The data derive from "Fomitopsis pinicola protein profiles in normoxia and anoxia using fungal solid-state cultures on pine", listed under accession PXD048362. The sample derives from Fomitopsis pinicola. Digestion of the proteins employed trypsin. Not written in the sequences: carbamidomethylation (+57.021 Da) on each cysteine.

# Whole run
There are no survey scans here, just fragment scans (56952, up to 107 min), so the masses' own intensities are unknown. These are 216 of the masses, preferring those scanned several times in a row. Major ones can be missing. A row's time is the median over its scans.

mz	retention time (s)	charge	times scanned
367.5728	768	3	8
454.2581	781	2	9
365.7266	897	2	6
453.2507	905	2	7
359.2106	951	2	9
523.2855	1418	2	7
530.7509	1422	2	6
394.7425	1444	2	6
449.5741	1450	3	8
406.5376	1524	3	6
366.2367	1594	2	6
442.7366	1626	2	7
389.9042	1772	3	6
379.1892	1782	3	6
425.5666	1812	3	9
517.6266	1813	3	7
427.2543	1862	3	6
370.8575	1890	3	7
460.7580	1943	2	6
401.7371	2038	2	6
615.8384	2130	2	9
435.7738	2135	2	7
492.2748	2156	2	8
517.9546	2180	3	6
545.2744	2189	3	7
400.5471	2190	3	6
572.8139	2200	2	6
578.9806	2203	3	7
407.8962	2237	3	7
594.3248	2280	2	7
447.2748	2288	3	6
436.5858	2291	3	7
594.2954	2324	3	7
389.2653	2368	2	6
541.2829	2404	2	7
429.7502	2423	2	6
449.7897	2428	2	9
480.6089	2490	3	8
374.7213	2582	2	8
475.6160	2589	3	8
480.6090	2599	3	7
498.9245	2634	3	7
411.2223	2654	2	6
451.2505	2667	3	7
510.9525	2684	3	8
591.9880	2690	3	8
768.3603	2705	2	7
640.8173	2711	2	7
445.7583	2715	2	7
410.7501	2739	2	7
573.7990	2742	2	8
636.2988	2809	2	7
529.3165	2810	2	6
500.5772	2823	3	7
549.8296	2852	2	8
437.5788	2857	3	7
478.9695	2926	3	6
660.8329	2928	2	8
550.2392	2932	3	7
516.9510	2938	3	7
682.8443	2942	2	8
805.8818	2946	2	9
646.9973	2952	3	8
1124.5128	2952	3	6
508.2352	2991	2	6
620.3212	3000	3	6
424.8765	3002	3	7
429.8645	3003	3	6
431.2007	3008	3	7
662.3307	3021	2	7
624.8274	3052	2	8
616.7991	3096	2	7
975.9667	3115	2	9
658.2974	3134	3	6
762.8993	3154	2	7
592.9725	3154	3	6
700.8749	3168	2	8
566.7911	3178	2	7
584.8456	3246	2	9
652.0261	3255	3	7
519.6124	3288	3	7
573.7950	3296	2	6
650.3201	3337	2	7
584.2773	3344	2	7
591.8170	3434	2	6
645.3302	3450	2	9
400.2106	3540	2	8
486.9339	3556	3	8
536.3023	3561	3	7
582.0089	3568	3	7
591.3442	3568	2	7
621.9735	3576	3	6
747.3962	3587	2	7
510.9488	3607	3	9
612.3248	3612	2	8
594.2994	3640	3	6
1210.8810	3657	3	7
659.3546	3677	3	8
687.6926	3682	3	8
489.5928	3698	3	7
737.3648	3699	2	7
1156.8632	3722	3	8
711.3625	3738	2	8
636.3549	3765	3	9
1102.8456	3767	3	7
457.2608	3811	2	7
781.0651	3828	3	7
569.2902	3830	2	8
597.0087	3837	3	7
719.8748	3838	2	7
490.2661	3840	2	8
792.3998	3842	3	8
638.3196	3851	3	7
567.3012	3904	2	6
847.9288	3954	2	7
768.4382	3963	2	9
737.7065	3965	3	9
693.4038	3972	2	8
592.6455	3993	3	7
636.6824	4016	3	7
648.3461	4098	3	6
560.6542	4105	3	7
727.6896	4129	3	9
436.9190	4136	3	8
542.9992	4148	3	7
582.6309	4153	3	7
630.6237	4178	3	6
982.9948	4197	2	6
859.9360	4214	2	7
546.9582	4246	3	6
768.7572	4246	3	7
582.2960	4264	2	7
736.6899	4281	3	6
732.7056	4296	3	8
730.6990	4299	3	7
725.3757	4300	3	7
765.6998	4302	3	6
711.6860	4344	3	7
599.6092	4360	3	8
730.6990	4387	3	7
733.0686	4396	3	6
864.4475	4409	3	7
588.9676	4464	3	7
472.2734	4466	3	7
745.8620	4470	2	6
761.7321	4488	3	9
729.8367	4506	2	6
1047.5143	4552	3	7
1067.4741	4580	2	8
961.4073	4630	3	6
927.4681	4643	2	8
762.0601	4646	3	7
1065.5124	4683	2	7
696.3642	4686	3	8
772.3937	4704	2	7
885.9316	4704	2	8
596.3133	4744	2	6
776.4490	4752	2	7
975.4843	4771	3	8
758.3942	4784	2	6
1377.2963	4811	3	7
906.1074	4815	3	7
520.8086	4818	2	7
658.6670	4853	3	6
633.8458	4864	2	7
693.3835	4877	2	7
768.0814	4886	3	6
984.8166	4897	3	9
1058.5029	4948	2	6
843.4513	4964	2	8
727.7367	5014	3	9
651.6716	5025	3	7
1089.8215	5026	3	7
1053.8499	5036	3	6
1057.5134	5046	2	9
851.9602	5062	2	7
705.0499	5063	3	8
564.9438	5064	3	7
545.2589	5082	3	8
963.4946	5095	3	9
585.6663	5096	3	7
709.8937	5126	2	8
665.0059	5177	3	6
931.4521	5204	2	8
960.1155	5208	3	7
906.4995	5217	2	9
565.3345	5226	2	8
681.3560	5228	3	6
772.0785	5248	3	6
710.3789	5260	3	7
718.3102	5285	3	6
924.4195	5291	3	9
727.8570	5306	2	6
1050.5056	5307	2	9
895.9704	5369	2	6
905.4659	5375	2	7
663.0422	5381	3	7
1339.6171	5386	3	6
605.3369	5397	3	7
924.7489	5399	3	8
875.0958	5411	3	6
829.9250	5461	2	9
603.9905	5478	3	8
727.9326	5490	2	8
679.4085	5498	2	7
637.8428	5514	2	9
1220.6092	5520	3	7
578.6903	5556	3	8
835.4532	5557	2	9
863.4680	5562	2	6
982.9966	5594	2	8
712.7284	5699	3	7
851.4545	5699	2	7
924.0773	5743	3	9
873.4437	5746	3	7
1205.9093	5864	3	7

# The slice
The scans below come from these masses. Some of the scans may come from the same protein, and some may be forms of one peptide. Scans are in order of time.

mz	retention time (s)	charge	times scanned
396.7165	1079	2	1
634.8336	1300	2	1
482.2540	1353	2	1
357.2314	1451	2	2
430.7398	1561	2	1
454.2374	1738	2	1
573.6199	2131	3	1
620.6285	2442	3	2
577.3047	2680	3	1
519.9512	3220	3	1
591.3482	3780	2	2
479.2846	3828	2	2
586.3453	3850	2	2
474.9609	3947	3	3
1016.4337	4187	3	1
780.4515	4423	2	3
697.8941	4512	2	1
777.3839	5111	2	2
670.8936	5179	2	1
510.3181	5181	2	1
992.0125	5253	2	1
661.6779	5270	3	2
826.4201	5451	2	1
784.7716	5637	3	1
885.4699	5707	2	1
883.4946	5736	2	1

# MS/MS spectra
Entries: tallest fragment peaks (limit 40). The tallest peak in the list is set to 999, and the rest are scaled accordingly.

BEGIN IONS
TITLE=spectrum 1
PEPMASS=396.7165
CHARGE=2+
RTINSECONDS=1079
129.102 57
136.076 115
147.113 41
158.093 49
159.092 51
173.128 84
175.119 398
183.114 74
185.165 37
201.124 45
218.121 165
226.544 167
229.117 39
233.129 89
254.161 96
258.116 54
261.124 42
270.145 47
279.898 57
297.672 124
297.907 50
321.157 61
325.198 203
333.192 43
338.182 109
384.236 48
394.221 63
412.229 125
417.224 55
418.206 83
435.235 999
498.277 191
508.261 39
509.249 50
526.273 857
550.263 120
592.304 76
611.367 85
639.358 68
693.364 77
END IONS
Peptide: VTSATWK
Estimated probability: 0.90
Source protein: NAD binding dehydrogenase (FOMPIDRAFT_1021223, S8ETQ8, Fomitopsis schrenkii)
Peak identities:
- y_1+, 147.113
- y_2+, 333.192
- y_5+, 592.304
- y_6+, 693.364
- b_2+, 201.124
- y_1-H2O+, 129.102
- b_2-H2O+, 183.114
- b_3-H2O+, 270.145
- a_2+, 173.128
- W immonium, 159.092
Likely interfering peptide: RPASNIDPYR (3+, m/z 396.88): y_1+ 175.119, b_2+ 254.161, b_3+ 325.198, y_2+ 338.182, b_4+ 412.229, y_3+ 435.235, b_5+ 526.273, y_4+ 550.263, b_6+ 639.358

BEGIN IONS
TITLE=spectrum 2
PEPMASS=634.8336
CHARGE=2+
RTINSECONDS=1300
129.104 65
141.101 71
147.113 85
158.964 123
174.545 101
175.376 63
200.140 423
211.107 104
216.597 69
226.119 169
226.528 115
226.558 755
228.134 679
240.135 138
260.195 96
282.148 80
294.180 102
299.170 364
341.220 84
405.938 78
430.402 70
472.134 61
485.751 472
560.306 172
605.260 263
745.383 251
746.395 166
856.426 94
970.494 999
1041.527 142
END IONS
Peptide: NLAPQGQGGGELK
Estimated probability: 0.99
Source protein: Superoxide dismutase (DAEQUDRAFT_724560, A0A165RUU2, Daedalea quercina)
Peak identities:
- y_1+, 147.113
- y_2+, 260.195
- y_6+, 560.306
- y_8+, 745.383
- y_10+, 970.494
- y_10++, 485.751
- y_11+, 1041.527
- b_2+, 228.134
- b_3+, 299.170
- y_1-H2O+, 129.104
- b_2-NH3+, 211.107
- a_2+, 200.140
- int. PQ, 226.119

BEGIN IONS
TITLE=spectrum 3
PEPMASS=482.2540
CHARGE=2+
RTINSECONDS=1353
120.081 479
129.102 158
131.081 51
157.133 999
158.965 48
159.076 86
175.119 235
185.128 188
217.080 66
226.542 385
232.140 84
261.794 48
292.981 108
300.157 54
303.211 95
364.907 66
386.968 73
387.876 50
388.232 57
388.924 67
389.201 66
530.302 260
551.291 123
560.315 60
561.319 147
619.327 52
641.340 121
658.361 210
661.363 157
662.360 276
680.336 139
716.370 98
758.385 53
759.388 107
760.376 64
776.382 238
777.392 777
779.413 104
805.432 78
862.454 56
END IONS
Peptide: TGFQAQVGR
Estimated probability: 0.99
Source protein: Translation initiation factor IF2/IF5 domain-containing protein (FOMPIDRAFT_1022555, S8FPQ8, Fomitopsis schrenkii)
Peak identities:
- y_1+, 175.119
- y_2+, 232.140
- y_5+, 530.302
- y_6+, 658.361
- y_7+, 805.432
- y_8+, 862.454
- b_2+, 159.076
- y_6-NH3+, 641.340
- a_2+, 131.081
- F immonium, 120.081

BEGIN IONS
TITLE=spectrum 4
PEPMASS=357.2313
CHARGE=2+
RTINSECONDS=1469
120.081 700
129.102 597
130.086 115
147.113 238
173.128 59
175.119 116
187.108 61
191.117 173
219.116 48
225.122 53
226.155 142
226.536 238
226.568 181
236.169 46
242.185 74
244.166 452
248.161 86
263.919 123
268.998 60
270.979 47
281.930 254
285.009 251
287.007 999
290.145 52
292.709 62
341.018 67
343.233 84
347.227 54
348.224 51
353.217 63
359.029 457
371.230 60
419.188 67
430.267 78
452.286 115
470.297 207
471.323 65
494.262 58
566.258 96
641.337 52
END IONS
Peptide: VSALVPK
Estimated probability: 0.55
Source protein: Fe2OG dioxygenase domain-containing protein (DAEQUDRAFT_660916, A0A165TVJ0, Daedalea quercina), if the peptide is right
Peak identities:
- y_1+, 147.113
- y_2+, 244.166
- y_3+, 343.233
- b_2+, 187.108
- b_4+, 371.230
- b_5+, 470.297
- y_1-H2O+, 129.102
- y_1-NH3+, 130.086
- y_2-H2O+, 226.155
- b_4-H2O+, 353.217
- b_5-H2O+, 452.286
- precursor-H2O++, 348.224

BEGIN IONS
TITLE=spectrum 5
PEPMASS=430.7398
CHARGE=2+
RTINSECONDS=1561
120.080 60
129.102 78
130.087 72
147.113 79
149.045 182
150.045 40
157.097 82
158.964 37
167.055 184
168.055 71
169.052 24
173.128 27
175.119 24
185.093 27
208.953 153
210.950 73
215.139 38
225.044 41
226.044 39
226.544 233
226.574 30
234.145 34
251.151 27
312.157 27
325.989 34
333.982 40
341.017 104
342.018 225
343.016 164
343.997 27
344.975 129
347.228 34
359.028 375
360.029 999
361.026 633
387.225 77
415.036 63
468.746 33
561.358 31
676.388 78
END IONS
Peptide: SPDTLLSK
Estimated probability: 0.90
Source protein: Translation initiation factor IF2/IF5 domain-containing protein (FOMPIDRAFT_1022555, S8FPQ8, Fomitopsis schrenkii)
Peak identities:
- y_1+, 147.113
- y_2+, 234.145
- y_3+, 347.228
- y_5+, 561.358
- y_6+, 676.388
- y_7++, 387.225
- b_2+, 185.093
- y_1-H2O+, 129.102
- y_1-NH3+, 130.087
- a_2+, 157.097

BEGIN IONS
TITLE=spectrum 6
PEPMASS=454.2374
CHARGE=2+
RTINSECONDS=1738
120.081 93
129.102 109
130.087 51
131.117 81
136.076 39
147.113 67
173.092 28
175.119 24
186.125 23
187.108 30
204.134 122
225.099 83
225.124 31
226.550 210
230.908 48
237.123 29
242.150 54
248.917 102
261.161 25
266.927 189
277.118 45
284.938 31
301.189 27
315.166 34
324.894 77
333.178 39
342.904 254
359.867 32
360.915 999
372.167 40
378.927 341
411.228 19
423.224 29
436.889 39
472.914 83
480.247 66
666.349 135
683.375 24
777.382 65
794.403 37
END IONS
Peptide: SHFIFEK
Estimated probability: 0.85
Source protein: thioredoxin-dependent peroxiredoxin (FOMPIDRAFT_1027555, S8EP52, Fomitopsis schrenkii)
Peak identities:
- y_1+, 147.113
- y_3+, 423.224
- y_5+, 683.375
- b_2+, 225.099
- b_3+, 372.167
- y_1-H2O+, 129.102
- y_1-NH3+, 130.087
- y_5-NH3+, 666.349
- F immonium, 120.081

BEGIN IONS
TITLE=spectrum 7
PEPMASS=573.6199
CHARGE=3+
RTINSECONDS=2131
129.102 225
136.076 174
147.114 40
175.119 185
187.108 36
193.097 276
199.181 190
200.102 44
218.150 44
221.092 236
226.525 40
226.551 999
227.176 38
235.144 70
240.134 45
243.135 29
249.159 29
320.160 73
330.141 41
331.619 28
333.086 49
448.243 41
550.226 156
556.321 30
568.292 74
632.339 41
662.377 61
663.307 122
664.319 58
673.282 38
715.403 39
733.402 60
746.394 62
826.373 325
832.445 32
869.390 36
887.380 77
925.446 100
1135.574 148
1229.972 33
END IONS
Peptide: NEKGEDVDVATLTAEK
Estimated probability: 0.90
Source protein: thioredoxin-dependent peroxiredoxin (FOMPIDRAFT_1027555, S8EP52, Fomitopsis schrenkii)
Peak identities:
- y_1+, 147.114
- y_4+, 448.243
- y_6+, 662.377
- b_6+, 673.282
- b_8+, 887.380
- y_1-H2O+, 129.102
- y_7-H2O+, 715.403

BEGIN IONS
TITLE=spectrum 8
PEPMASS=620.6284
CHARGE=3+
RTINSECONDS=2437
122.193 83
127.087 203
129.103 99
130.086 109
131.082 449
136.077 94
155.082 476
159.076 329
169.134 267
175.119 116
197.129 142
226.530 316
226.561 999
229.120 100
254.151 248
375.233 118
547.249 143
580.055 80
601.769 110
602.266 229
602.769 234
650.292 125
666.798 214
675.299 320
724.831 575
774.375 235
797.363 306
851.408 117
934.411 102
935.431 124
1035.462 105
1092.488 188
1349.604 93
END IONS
Peptide: SAGPVVEQGTHFCDLSR
Estimated probability: 0.99
Source protein: NAD binding dehydrogenase (FOMPIDRAFT_1021223, S8ETQ8, Fomitopsis schrenkii)
Peak identities:
- y_1+, 175.119
- y_3+, 375.233
- y_5+, 650.292
- y_6+, 797.363
- y_7+, 934.411
- y_8+, 1035.462
- y_9+, 1092.488
- y_11+, 1349.604
- y_11++, 675.299
- y_12++, 724.831
- y_13++, 774.375
- y_15++, 851.408
- b_2+, 159.076
- y_10-H2O++, 601.769
- y_10-NH3++, 602.266
- y_11-NH3++, 666.798
- a_2+, 131.082
- int. GP-CO, 127.087
- int. GP, 155.082
- int. PV-CO, 169.134
- int. PV, 197.129
- int. VE, 229.120
- int. GPV, 254.151
- y_10-NH3++ iso1, 602.769

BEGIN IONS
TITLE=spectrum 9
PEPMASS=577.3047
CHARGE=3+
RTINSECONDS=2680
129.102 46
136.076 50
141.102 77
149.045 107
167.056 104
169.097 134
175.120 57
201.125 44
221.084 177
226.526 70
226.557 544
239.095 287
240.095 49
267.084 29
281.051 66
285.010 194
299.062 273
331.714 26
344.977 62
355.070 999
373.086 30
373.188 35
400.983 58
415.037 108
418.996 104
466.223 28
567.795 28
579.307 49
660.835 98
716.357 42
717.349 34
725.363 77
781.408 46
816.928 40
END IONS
Peptide: no confident match

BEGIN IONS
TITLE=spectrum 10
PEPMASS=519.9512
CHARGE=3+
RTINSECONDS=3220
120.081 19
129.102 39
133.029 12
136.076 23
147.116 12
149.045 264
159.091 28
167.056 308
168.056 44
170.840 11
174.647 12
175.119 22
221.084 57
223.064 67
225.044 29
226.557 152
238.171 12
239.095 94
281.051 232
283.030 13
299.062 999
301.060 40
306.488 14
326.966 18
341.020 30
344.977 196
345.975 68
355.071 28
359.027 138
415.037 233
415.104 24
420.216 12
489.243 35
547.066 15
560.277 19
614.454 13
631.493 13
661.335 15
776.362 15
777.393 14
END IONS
Peptide: IKLQIWDTAGQER
Estimated probability: 0.75
Other possibilities: IKLQLWDTAGQER (0.15)
Leucine and isoleucine cannot be told apart here.
Source protein: Rab-type small GTP-binding protein (FOMPIDRAFT_1024774, S8F8R3, Fomitopsis schrenkii)
Peak identities for the leading candidate:
- y_1+, 175.119
- y_4+, 489.243
- y_5+, 560.277
- y_6+, 661.335
- y_7+, 776.362
- W immonium, 159.091

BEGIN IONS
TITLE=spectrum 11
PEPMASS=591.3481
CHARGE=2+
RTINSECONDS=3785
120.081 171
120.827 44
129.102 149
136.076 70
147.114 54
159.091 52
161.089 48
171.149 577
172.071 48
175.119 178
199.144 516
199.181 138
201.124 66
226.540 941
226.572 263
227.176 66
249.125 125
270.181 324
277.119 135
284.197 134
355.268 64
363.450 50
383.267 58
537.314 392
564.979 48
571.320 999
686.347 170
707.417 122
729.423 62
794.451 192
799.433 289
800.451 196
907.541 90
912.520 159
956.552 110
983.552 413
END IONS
Peptide: VVALIDPAIDR
Estimated probability: 0.99
Source protein: NAD binding dehydrogenase (FOMPIDRAFT_1021223, S8ETQ8, Fomitopsis schrenkii)
Peak identities:
- y_1+, 175.119
- y_5+, 571.320
- y_6+, 686.347
- y_7+, 799.433
- y_8+, 912.520
- y_9+, 983.552
- b_2+, 199.144
- b_3+, 270.181
- b_4+, 383.267
- a_2+, 171.149
- a_4+, 355.268
- int. LI-CO, 199.181
- int. LI, 227.176
- int. VAL, 284.197

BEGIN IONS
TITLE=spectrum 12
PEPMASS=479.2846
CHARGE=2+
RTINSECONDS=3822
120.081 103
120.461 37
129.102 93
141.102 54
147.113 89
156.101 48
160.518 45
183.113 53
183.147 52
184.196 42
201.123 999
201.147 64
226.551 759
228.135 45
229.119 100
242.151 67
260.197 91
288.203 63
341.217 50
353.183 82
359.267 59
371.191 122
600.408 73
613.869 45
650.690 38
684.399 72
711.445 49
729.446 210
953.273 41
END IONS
Peptide: DIELQVLK
Estimated probability: 0.75
Other possibilities: DIEIQVLK (0.25)
Leucine and isoleucine cannot be told apart here.
Source protein: NAD binding dehydrogenase (FOMPIDRAFT_1021223, S8ETQ8, Fomitopsis schrenkii)
Peak identities for the leading candidate:
- y_1+, 147.113
- y_2+, 260.197
- y_3+, 359.267
- y_5+, 600.408
- y_6+, 729.446
- b_2+, 229.119
- y_1-H2O+, 129.102
- y_6-H2O+, 711.445
- a_2+, 201.123
- int. QV, 228.135
- int. LQ, 242.151
- int. LQV, 341.217
- int. ELQ-H2O, 353.183
- int. ELQ, 371.191

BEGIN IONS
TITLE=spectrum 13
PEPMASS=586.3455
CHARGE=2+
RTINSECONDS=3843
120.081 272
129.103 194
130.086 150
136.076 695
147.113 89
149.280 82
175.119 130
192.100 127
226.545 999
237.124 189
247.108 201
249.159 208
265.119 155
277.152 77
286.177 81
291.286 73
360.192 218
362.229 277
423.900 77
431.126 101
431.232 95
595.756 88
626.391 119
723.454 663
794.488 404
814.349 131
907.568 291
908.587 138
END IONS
Peptide: YTIAPPQILR
Estimated probability: 0.99
Source protein: Translation initiation factor IF2/IF5 domain-containing protein (FOMPIDRAFT_1022555, S8FPQ8, Fomitopsis schrenkii)
Peak identities:
- y_1+, 175.119
- y_5+, 626.391
- y_6+, 723.454
- y_6++, 362.229
- y_7+, 794.488
- y_8+, 907.568
- b_2+, 265.119
- b_2-H2O+, 247.108
- b_3-H2O+, 360.192
- b_4-H2O+, 431.232
- a_2+, 237.124
- int. TIA, 286.177
- Y immonium, 136.076

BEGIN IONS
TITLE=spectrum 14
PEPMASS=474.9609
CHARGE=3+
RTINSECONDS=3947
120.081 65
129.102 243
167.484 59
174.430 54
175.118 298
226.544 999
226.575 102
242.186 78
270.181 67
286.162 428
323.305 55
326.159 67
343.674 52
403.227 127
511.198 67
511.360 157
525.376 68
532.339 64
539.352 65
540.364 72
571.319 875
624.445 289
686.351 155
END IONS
Relative to scan 11, this peptide measures about 241.18 Da heavier. Shared peaks include scan 11's y_1+, y_5+ and y_6+. Moved by the same mass: that scan's b_3+ to 511.360 (b_5+ here), b_4+ to 624.445 (b_6+ here).
Peptide: LKVVALIDPAIDR
Estimated probability: 0.99
Source protein: NAD binding dehydrogenase (FOMPIDRAFT_1021223, S8ETQ8, Fomitopsis schrenkii)
Peak identities:
- y_1+, 175.118
- y_3+, 403.227
- y_5+, 571.319
- y_5++, 286.162
- y_6+, 686.351
- y_6++, 343.674
- b_2+, 242.186
- b_5+, 511.360
- b_6+, 624.445
- int. VVA, 270.181

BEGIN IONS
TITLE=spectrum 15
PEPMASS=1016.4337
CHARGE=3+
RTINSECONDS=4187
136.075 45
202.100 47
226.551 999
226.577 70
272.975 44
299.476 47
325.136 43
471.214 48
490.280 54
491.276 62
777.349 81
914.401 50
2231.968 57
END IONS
Peptide: AKDADEDEGGEEGPAEIDEAELGDDPFAR
Estimated probability: 0.60
Source protein: Translation initiation factor IF2/IF5 domain-containing protein (FOMPIDRAFT_1022555, S8FPQ8, Fomitopsis schrenkii), if the peptide is right
Peak identities:
- y_4+, 490.280
- y_7+, 777.349

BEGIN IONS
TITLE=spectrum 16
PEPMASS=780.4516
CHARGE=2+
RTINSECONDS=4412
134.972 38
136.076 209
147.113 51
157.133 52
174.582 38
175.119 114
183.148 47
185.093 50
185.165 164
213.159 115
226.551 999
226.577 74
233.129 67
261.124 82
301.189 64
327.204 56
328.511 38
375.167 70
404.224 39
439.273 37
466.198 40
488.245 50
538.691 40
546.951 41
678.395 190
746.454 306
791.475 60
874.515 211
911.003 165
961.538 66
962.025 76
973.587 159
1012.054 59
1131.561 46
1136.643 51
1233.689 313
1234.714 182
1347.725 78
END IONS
Peptide: LVNPYVQPVLYVR
Estimated probability: 0.99
Source protein: NAD binding dehydrogenase (FOMPIDRAFT_1021223, S8ETQ8, Fomitopsis schrenkii)
Peak identities:
- y_1+, 175.119
- y_6+, 746.454
- y_7+, 874.515
- y_8+, 973.587
- y_9+, 1136.643
- y_10+, 1233.689
- y_11+, 1347.725
- b_2+, 213.159
- b_3+, 327.204
- a_2+, 185.165
- int. NPY, 375.167
- Y immonium, 136.076

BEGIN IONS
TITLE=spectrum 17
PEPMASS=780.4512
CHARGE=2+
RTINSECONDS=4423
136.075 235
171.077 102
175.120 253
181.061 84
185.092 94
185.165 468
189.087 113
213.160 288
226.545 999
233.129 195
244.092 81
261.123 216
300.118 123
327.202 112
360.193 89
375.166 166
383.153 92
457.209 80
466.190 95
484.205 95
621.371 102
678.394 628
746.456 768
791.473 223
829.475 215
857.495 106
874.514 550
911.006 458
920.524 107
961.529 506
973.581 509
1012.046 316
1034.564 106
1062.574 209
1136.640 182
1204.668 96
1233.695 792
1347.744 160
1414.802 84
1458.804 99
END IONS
The same precursor as scan 16 and at about the same time. Recurring here: that scan's b_3+, y_1+, y_6+, y_7+, y_8+, y_9+, y_10+ and y_11+.
Peptide: LVNPYVQPVLYVR
Estimated probability: 0.99
Source protein: NAD binding dehydrogenase (FOMPIDRAFT_1021223, S8ETQ8, Fomitopsis schrenkii)
Peak identities:
- y_1+, 175.120
- y_6+, 746.456
- y_7+, 874.514
- y_8+, 973.581
- y_9+, 1136.640
- y_10+, 1233.695
- y_11+, 1347.744
- b_2+, 213.160
- b_3+, 327.202
- y_7-NH3+, 857.495
- a_2+, 185.165
- int. PY-CO, 233.129
- int. PY, 261.123
- int. PYV, 360.193
- int. NPY, 375.166
- Y immonium, 136.075

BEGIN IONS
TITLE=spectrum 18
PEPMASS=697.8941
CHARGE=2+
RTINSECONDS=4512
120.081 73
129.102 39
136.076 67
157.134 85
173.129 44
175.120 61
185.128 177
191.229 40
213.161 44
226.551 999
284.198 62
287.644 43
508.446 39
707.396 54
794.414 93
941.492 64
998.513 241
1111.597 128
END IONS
Peptide: LAVIGFSGGAYLAR
Estimated probability: 0.99
Source protein: Uncharacterized protein (FOMPIDRAFT_42267, S8F9T3, Fomitopsis schrenkii)
Peak identities:
- y_1+, 175.120
- y_7+, 707.396
- y_8+, 794.414
- y_9+, 941.492
- y_10+, 998.513
- y_11+, 1111.597
- b_2+, 185.128
- b_3+, 284.198
- a_2+, 157.134
- int. VI, 213.161
- F immonium, 120.081
- Y immonium, 136.076

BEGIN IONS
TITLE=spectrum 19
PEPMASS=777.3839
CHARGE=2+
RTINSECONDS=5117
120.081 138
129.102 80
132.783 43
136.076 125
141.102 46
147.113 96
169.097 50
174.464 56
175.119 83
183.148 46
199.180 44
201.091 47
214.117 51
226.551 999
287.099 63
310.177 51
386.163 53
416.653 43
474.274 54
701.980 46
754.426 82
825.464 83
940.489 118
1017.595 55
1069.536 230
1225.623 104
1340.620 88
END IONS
Peptide: VNDGVEDAFFTLAR
Estimated probability: 0.99
Source protein: Rab-type small GTP-binding protein (FOMPIDRAFT_1024774, S8F8R3, Fomitopsis schrenkii)
Peak identities:
- y_1+, 175.119
- y_6+, 754.426
- y_7+, 825.464
- y_8+, 940.489
- y_9+, 1069.536
- y_11+, 1225.623
- b_2+, 214.117
- int. NDG, 287.099
- F immonium, 120.081

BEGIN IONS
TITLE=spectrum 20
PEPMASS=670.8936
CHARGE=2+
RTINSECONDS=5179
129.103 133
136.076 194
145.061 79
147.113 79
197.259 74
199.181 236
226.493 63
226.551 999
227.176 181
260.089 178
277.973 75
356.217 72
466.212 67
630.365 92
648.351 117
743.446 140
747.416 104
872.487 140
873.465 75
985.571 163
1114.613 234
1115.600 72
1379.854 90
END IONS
Peptide: LLEIELDAVGIR
Estimated probability: 0.90
Source protein: Developmentally regulated GTP-binding protein (FOMPIDRAFT_1024324, S8E1M0, Fomitopsis schrenkii)
Peak identities:
- y_6+, 630.365
- y_7+, 743.446
- y_8+, 872.487
- y_9+, 985.571
- y_10+, 1114.613
- b_2+, 227.176
- b_3+, 356.217
- a_2+, 199.181

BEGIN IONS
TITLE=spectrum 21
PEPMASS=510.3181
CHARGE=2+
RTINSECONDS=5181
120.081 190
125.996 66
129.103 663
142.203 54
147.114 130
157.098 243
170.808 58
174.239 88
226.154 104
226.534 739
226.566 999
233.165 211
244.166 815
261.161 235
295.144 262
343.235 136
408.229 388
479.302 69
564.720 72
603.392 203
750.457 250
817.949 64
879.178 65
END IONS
Peptide: GVIFFLVPK
Estimated probability: 0.99
Source protein: thioredoxin-dependent peroxiredoxin (FOMPIDRAFT_1027555, S8EP52, Fomitopsis schrenkii)
Peak identities:
- y_1+, 147.114
- y_2+, 244.166
- y_3+, 343.235
- y_5+, 603.392
- y_6+, 750.457
- b_2+, 157.098
- y_2-H2O+, 226.154
- a_2+, 129.103
- int. IF-CO, 233.165
- int. IF, 261.161
- int. FF, 295.144
- int. IFF, 408.229
- F immonium, 120.081

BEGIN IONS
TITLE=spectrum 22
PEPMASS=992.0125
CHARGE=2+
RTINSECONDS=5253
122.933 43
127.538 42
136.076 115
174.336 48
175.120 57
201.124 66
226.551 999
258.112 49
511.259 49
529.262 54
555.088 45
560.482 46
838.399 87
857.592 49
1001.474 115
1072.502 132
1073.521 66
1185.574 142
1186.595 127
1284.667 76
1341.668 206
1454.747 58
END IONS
Peptide: SIEQALGVLAYGQSEYVR
Estimated probability: 0.99
Source protein: Argonaute-like protein (DAEQUDRAFT_731064, A0A165MJH5, Daedalea quercina)
Peak identities:
- y_1+, 175.120
- y_7+, 838.399
- y_8+, 1001.474
- y_9+, 1072.502
- y_10+, 1185.574
- y_11+, 1284.667
- y_12+, 1341.668
- y_13+, 1454.747
- b_2+, 201.124
- b_5+, 529.262
- b_5-H2O+, 511.259
- Y immonium, 136.076

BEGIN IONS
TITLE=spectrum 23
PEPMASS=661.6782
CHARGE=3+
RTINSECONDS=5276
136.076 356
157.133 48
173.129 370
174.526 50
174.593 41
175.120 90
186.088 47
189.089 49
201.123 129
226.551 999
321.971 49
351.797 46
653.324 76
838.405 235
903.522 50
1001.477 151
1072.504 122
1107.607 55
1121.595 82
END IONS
The same neutral mass as scan 22, at another charge and at about the same time. Recurring here: scan 22's b_2+, y_1+, y_7+, y_8+ and y_9+.
Peptide: SIEQALGVLAYGQSEYVR
Estimated probability: 0.90
Source protein: Argonaute-like protein (DAEQUDRAFT_731064, A0A165MJH5, Daedalea quercina)
Peak identities:
- y_1+, 175.120
- y_5+, 653.324
- y_7+, 838.405
- y_8+, 1001.477
- y_9+, 1072.504
- b_2+, 201.123
- a_2+, 173.129
- int. GQ, 186.088
- Y immonium, 136.076

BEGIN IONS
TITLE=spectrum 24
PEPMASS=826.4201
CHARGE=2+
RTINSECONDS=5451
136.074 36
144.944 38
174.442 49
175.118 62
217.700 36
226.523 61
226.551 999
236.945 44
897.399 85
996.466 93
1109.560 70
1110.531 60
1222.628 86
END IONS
Peptide: GAMGILLVYDVTDER
Estimated probability: 0.90
Source protein: Rab-type small GTP-binding protein (FOMPIDRAFT_1024774, S8F8R3, Fomitopsis schrenkii)
Peak identities:
- y_1+, 175.118
- y_7+, 897.399
- y_8+, 996.466
- y_9+, 1109.560
- y_10+, 1222.628
- Y immonium, 136.074

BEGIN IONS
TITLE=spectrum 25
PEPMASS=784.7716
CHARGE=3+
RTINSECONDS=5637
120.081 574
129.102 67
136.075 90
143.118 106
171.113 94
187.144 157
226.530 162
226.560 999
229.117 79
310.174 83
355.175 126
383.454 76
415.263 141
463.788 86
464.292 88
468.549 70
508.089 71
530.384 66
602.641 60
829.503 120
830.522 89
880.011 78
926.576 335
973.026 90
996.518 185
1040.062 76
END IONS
Peptide: GLFPAWIKPADTEPPPLLVYK
Estimated probability: 0.60
Source protein: PROCN-domain-containing protein (DAEQUDRAFT_769279, A0A165LWR8, Daedalea quercina), if the peptide is right
Peak identities:
- y_2+, 310.174
- y_7+, 829.503
- y_7++, 415.263
- y_8+, 926.576
- y_8++, 463.788
- b_2+, 171.113
- y_1-H2O+, 129.102
- a_2+, 143.118
- int. PAW, 355.175
- F immonium, 120.081
- Y immonium, 136.075
- y_8++ iso1, 464.292

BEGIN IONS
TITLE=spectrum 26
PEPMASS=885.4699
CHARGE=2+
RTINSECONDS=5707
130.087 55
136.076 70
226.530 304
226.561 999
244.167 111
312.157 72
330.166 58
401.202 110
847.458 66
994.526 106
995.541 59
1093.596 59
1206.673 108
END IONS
Peptide: DTLAYLVFSSGTTGLPK
Estimated probability: 0.90
Source protein: Acetyl-CoA synthetase-like protein (FOMPIDRAFT_1034414, S8FVW0, Fomitopsis schrenkii)
Peak identities:
- y_2+, 244.167
- y_9+, 847.458
- y_10+, 994.526
- y_11+, 1093.596
- y_12+, 1206.673
- b_3+, 330.166
- b_4+, 401.202
- y_1-NH3+, 130.087
- b_3-H2O+, 312.157
- Y immonium, 136.076

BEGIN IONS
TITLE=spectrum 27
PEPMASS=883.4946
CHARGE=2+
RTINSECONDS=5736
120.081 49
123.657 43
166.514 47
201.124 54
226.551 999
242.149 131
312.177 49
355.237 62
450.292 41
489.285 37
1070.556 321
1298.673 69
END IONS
Peptide: IQLLDLPGIVEGASQGR
Estimated probability: 0.90
Source protein: Developmentally regulated GTP-binding protein (FOMPIDRAFT_1024324, S8E1M0, Fomitopsis schrenkii)
Peak identities:
- y_11+, 1070.556
- y_13+, 1298.673
- b_2+, 242.149
- b_3+, 355.237

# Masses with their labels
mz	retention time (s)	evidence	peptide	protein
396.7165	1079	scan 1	VTSATWK	NAD binding dehydrogenase (S8ETQ8)
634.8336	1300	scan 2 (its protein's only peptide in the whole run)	NLAPQGQGGGELK	Superoxide dismutase (A0A165RUU2) (rests on one peptide)
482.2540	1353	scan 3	TGFQAQVGR	Translation initiation factor IF2/IF5 domain-containing protein (S8FPQ8)
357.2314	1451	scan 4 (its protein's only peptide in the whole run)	VSALVPK (uncertain)	Fe2OG dioxygenase domain-containing protein (A0A165TVJ0), if the peptide is right (rests on one peptide)
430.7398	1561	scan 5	SPDTLLSK	Translation initiation factor IF2/IF5 domain-containing protein (S8FPQ8)
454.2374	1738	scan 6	SHFIFEK	thioredoxin-dependent peroxiredoxin (S8EP52)
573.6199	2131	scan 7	NEKGEDVDVATLTAEK	thioredoxin-dependent peroxiredoxin (S8EP52)
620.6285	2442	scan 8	SAGPVVEQGTHFCDLSR	NAD binding dehydrogenase (S8ETQ8)
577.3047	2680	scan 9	unassigned	-
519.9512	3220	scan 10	IKLQIWDTAGQER (I or L uncertain)	Rab-type small GTP-binding protein (S8F8R3)
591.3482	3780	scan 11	VVALIDPAIDR	NAD binding dehydrogenase (S8ETQ8)
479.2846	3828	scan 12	DIELQVLK (I or L uncertain)	NAD binding dehydrogenase (S8ETQ8)
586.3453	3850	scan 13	YTIAPPQILR	Translation initiation factor IF2/IF5 domain-containing protein (S8FPQ8)
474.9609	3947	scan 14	LKVVALIDPAIDR	NAD binding dehydrogenase (S8ETQ8)
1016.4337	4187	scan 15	AKDADEDEGGEEGPAEIDEAELGDDPFAR (uncertain)	Translation initiation factor IF2/IF5 domain-containing protein (S8FPQ8), if the peptide is right
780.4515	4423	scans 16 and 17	LVNPYVQPVLYVR	NAD binding dehydrogenase (S8ETQ8)
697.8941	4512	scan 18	LAVIGFSGGAYLAR	Uncharacterized protein (S8F9T3)
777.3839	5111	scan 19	VNDGVEDAFFTLAR	Rab-type small GTP-binding protein (S8F8R3)
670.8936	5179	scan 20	LLEIELDAVGIR	Developmentally regulated GTP-binding protein (S8E1M0)
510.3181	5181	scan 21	GVIFFLVPK	thioredoxin-dependent peroxiredoxin (S8EP52)
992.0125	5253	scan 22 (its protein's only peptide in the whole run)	SIEQALGVLAYGQSEYVR	Argonaute-like protein (A0A165MJH5) (rests on one peptide)
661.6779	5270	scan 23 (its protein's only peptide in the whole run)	SIEQALGVLAYGQSEYVR	Argonaute-like protein (A0A165MJH5) (rests on one peptide)
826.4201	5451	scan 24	GAMGILLVYDVTDER	Rab-type small GTP-binding protein (S8F8R3)
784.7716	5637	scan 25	GLFPAWIKPADTEPPPLLVYK (uncertain)	PROCN-domain-containing protein (A0A165LWR8), if the peptide is right
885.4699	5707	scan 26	DTLAYLVFSSGTTGLPK	Acetyl-CoA synthetase-like protein (S8FVW0)
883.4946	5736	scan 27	IQLLDLPGIVEGASQGR	Developmentally regulated GTP-binding protein (S8E1M0)

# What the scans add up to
- Scans 1, 8, 11, 12, 14, 16 and 17: 6 peptides of NAD binding dehydrogenase (FOMPIDRAFT_1021223, S8ETQ8, Fomitopsis schrenkii). These scans cover residues 95-107, 166-173, 262-278, 322-328 and 363-375 of its 446 residues.
- Scans 3, 5 and 13: 3 peptides of Translation initiation factor IF2/IF5 domain-containing protein (FOMPIDRAFT_1022555, S8FPQ8, Fomitopsis schrenkii). These scans cover residues 234-243, 318-325 and 348-356 of its 363 residues. Scan 15 may belong here too.
- Scans 6, 7 and 21: 3 peptides of thioredoxin-dependent peroxiredoxin (FOMPIDRAFT_1027555, S8EP52, Fomitopsis schrenkii). These scans cover residues 96-120 and 194-200 of its 231 residues.
- Scans 10, 19 and 24: 3 peptides of Rab-type small GTP-binding protein (FOMPIDRAFT_1024774, S8F8R3, Fomitopsis schrenkii). These scans cover residues 58-70, 81-95 and 155-168 of its 209 residues.
- Scans 20 and 27: 2 peptides of Developmentally regulated GTP-binding protein (FOMPIDRAFT_1024324, S8E1M0, Fomitopsis schrenkii). These scans cover residues 111-127 and 158-169 of its 366 residues.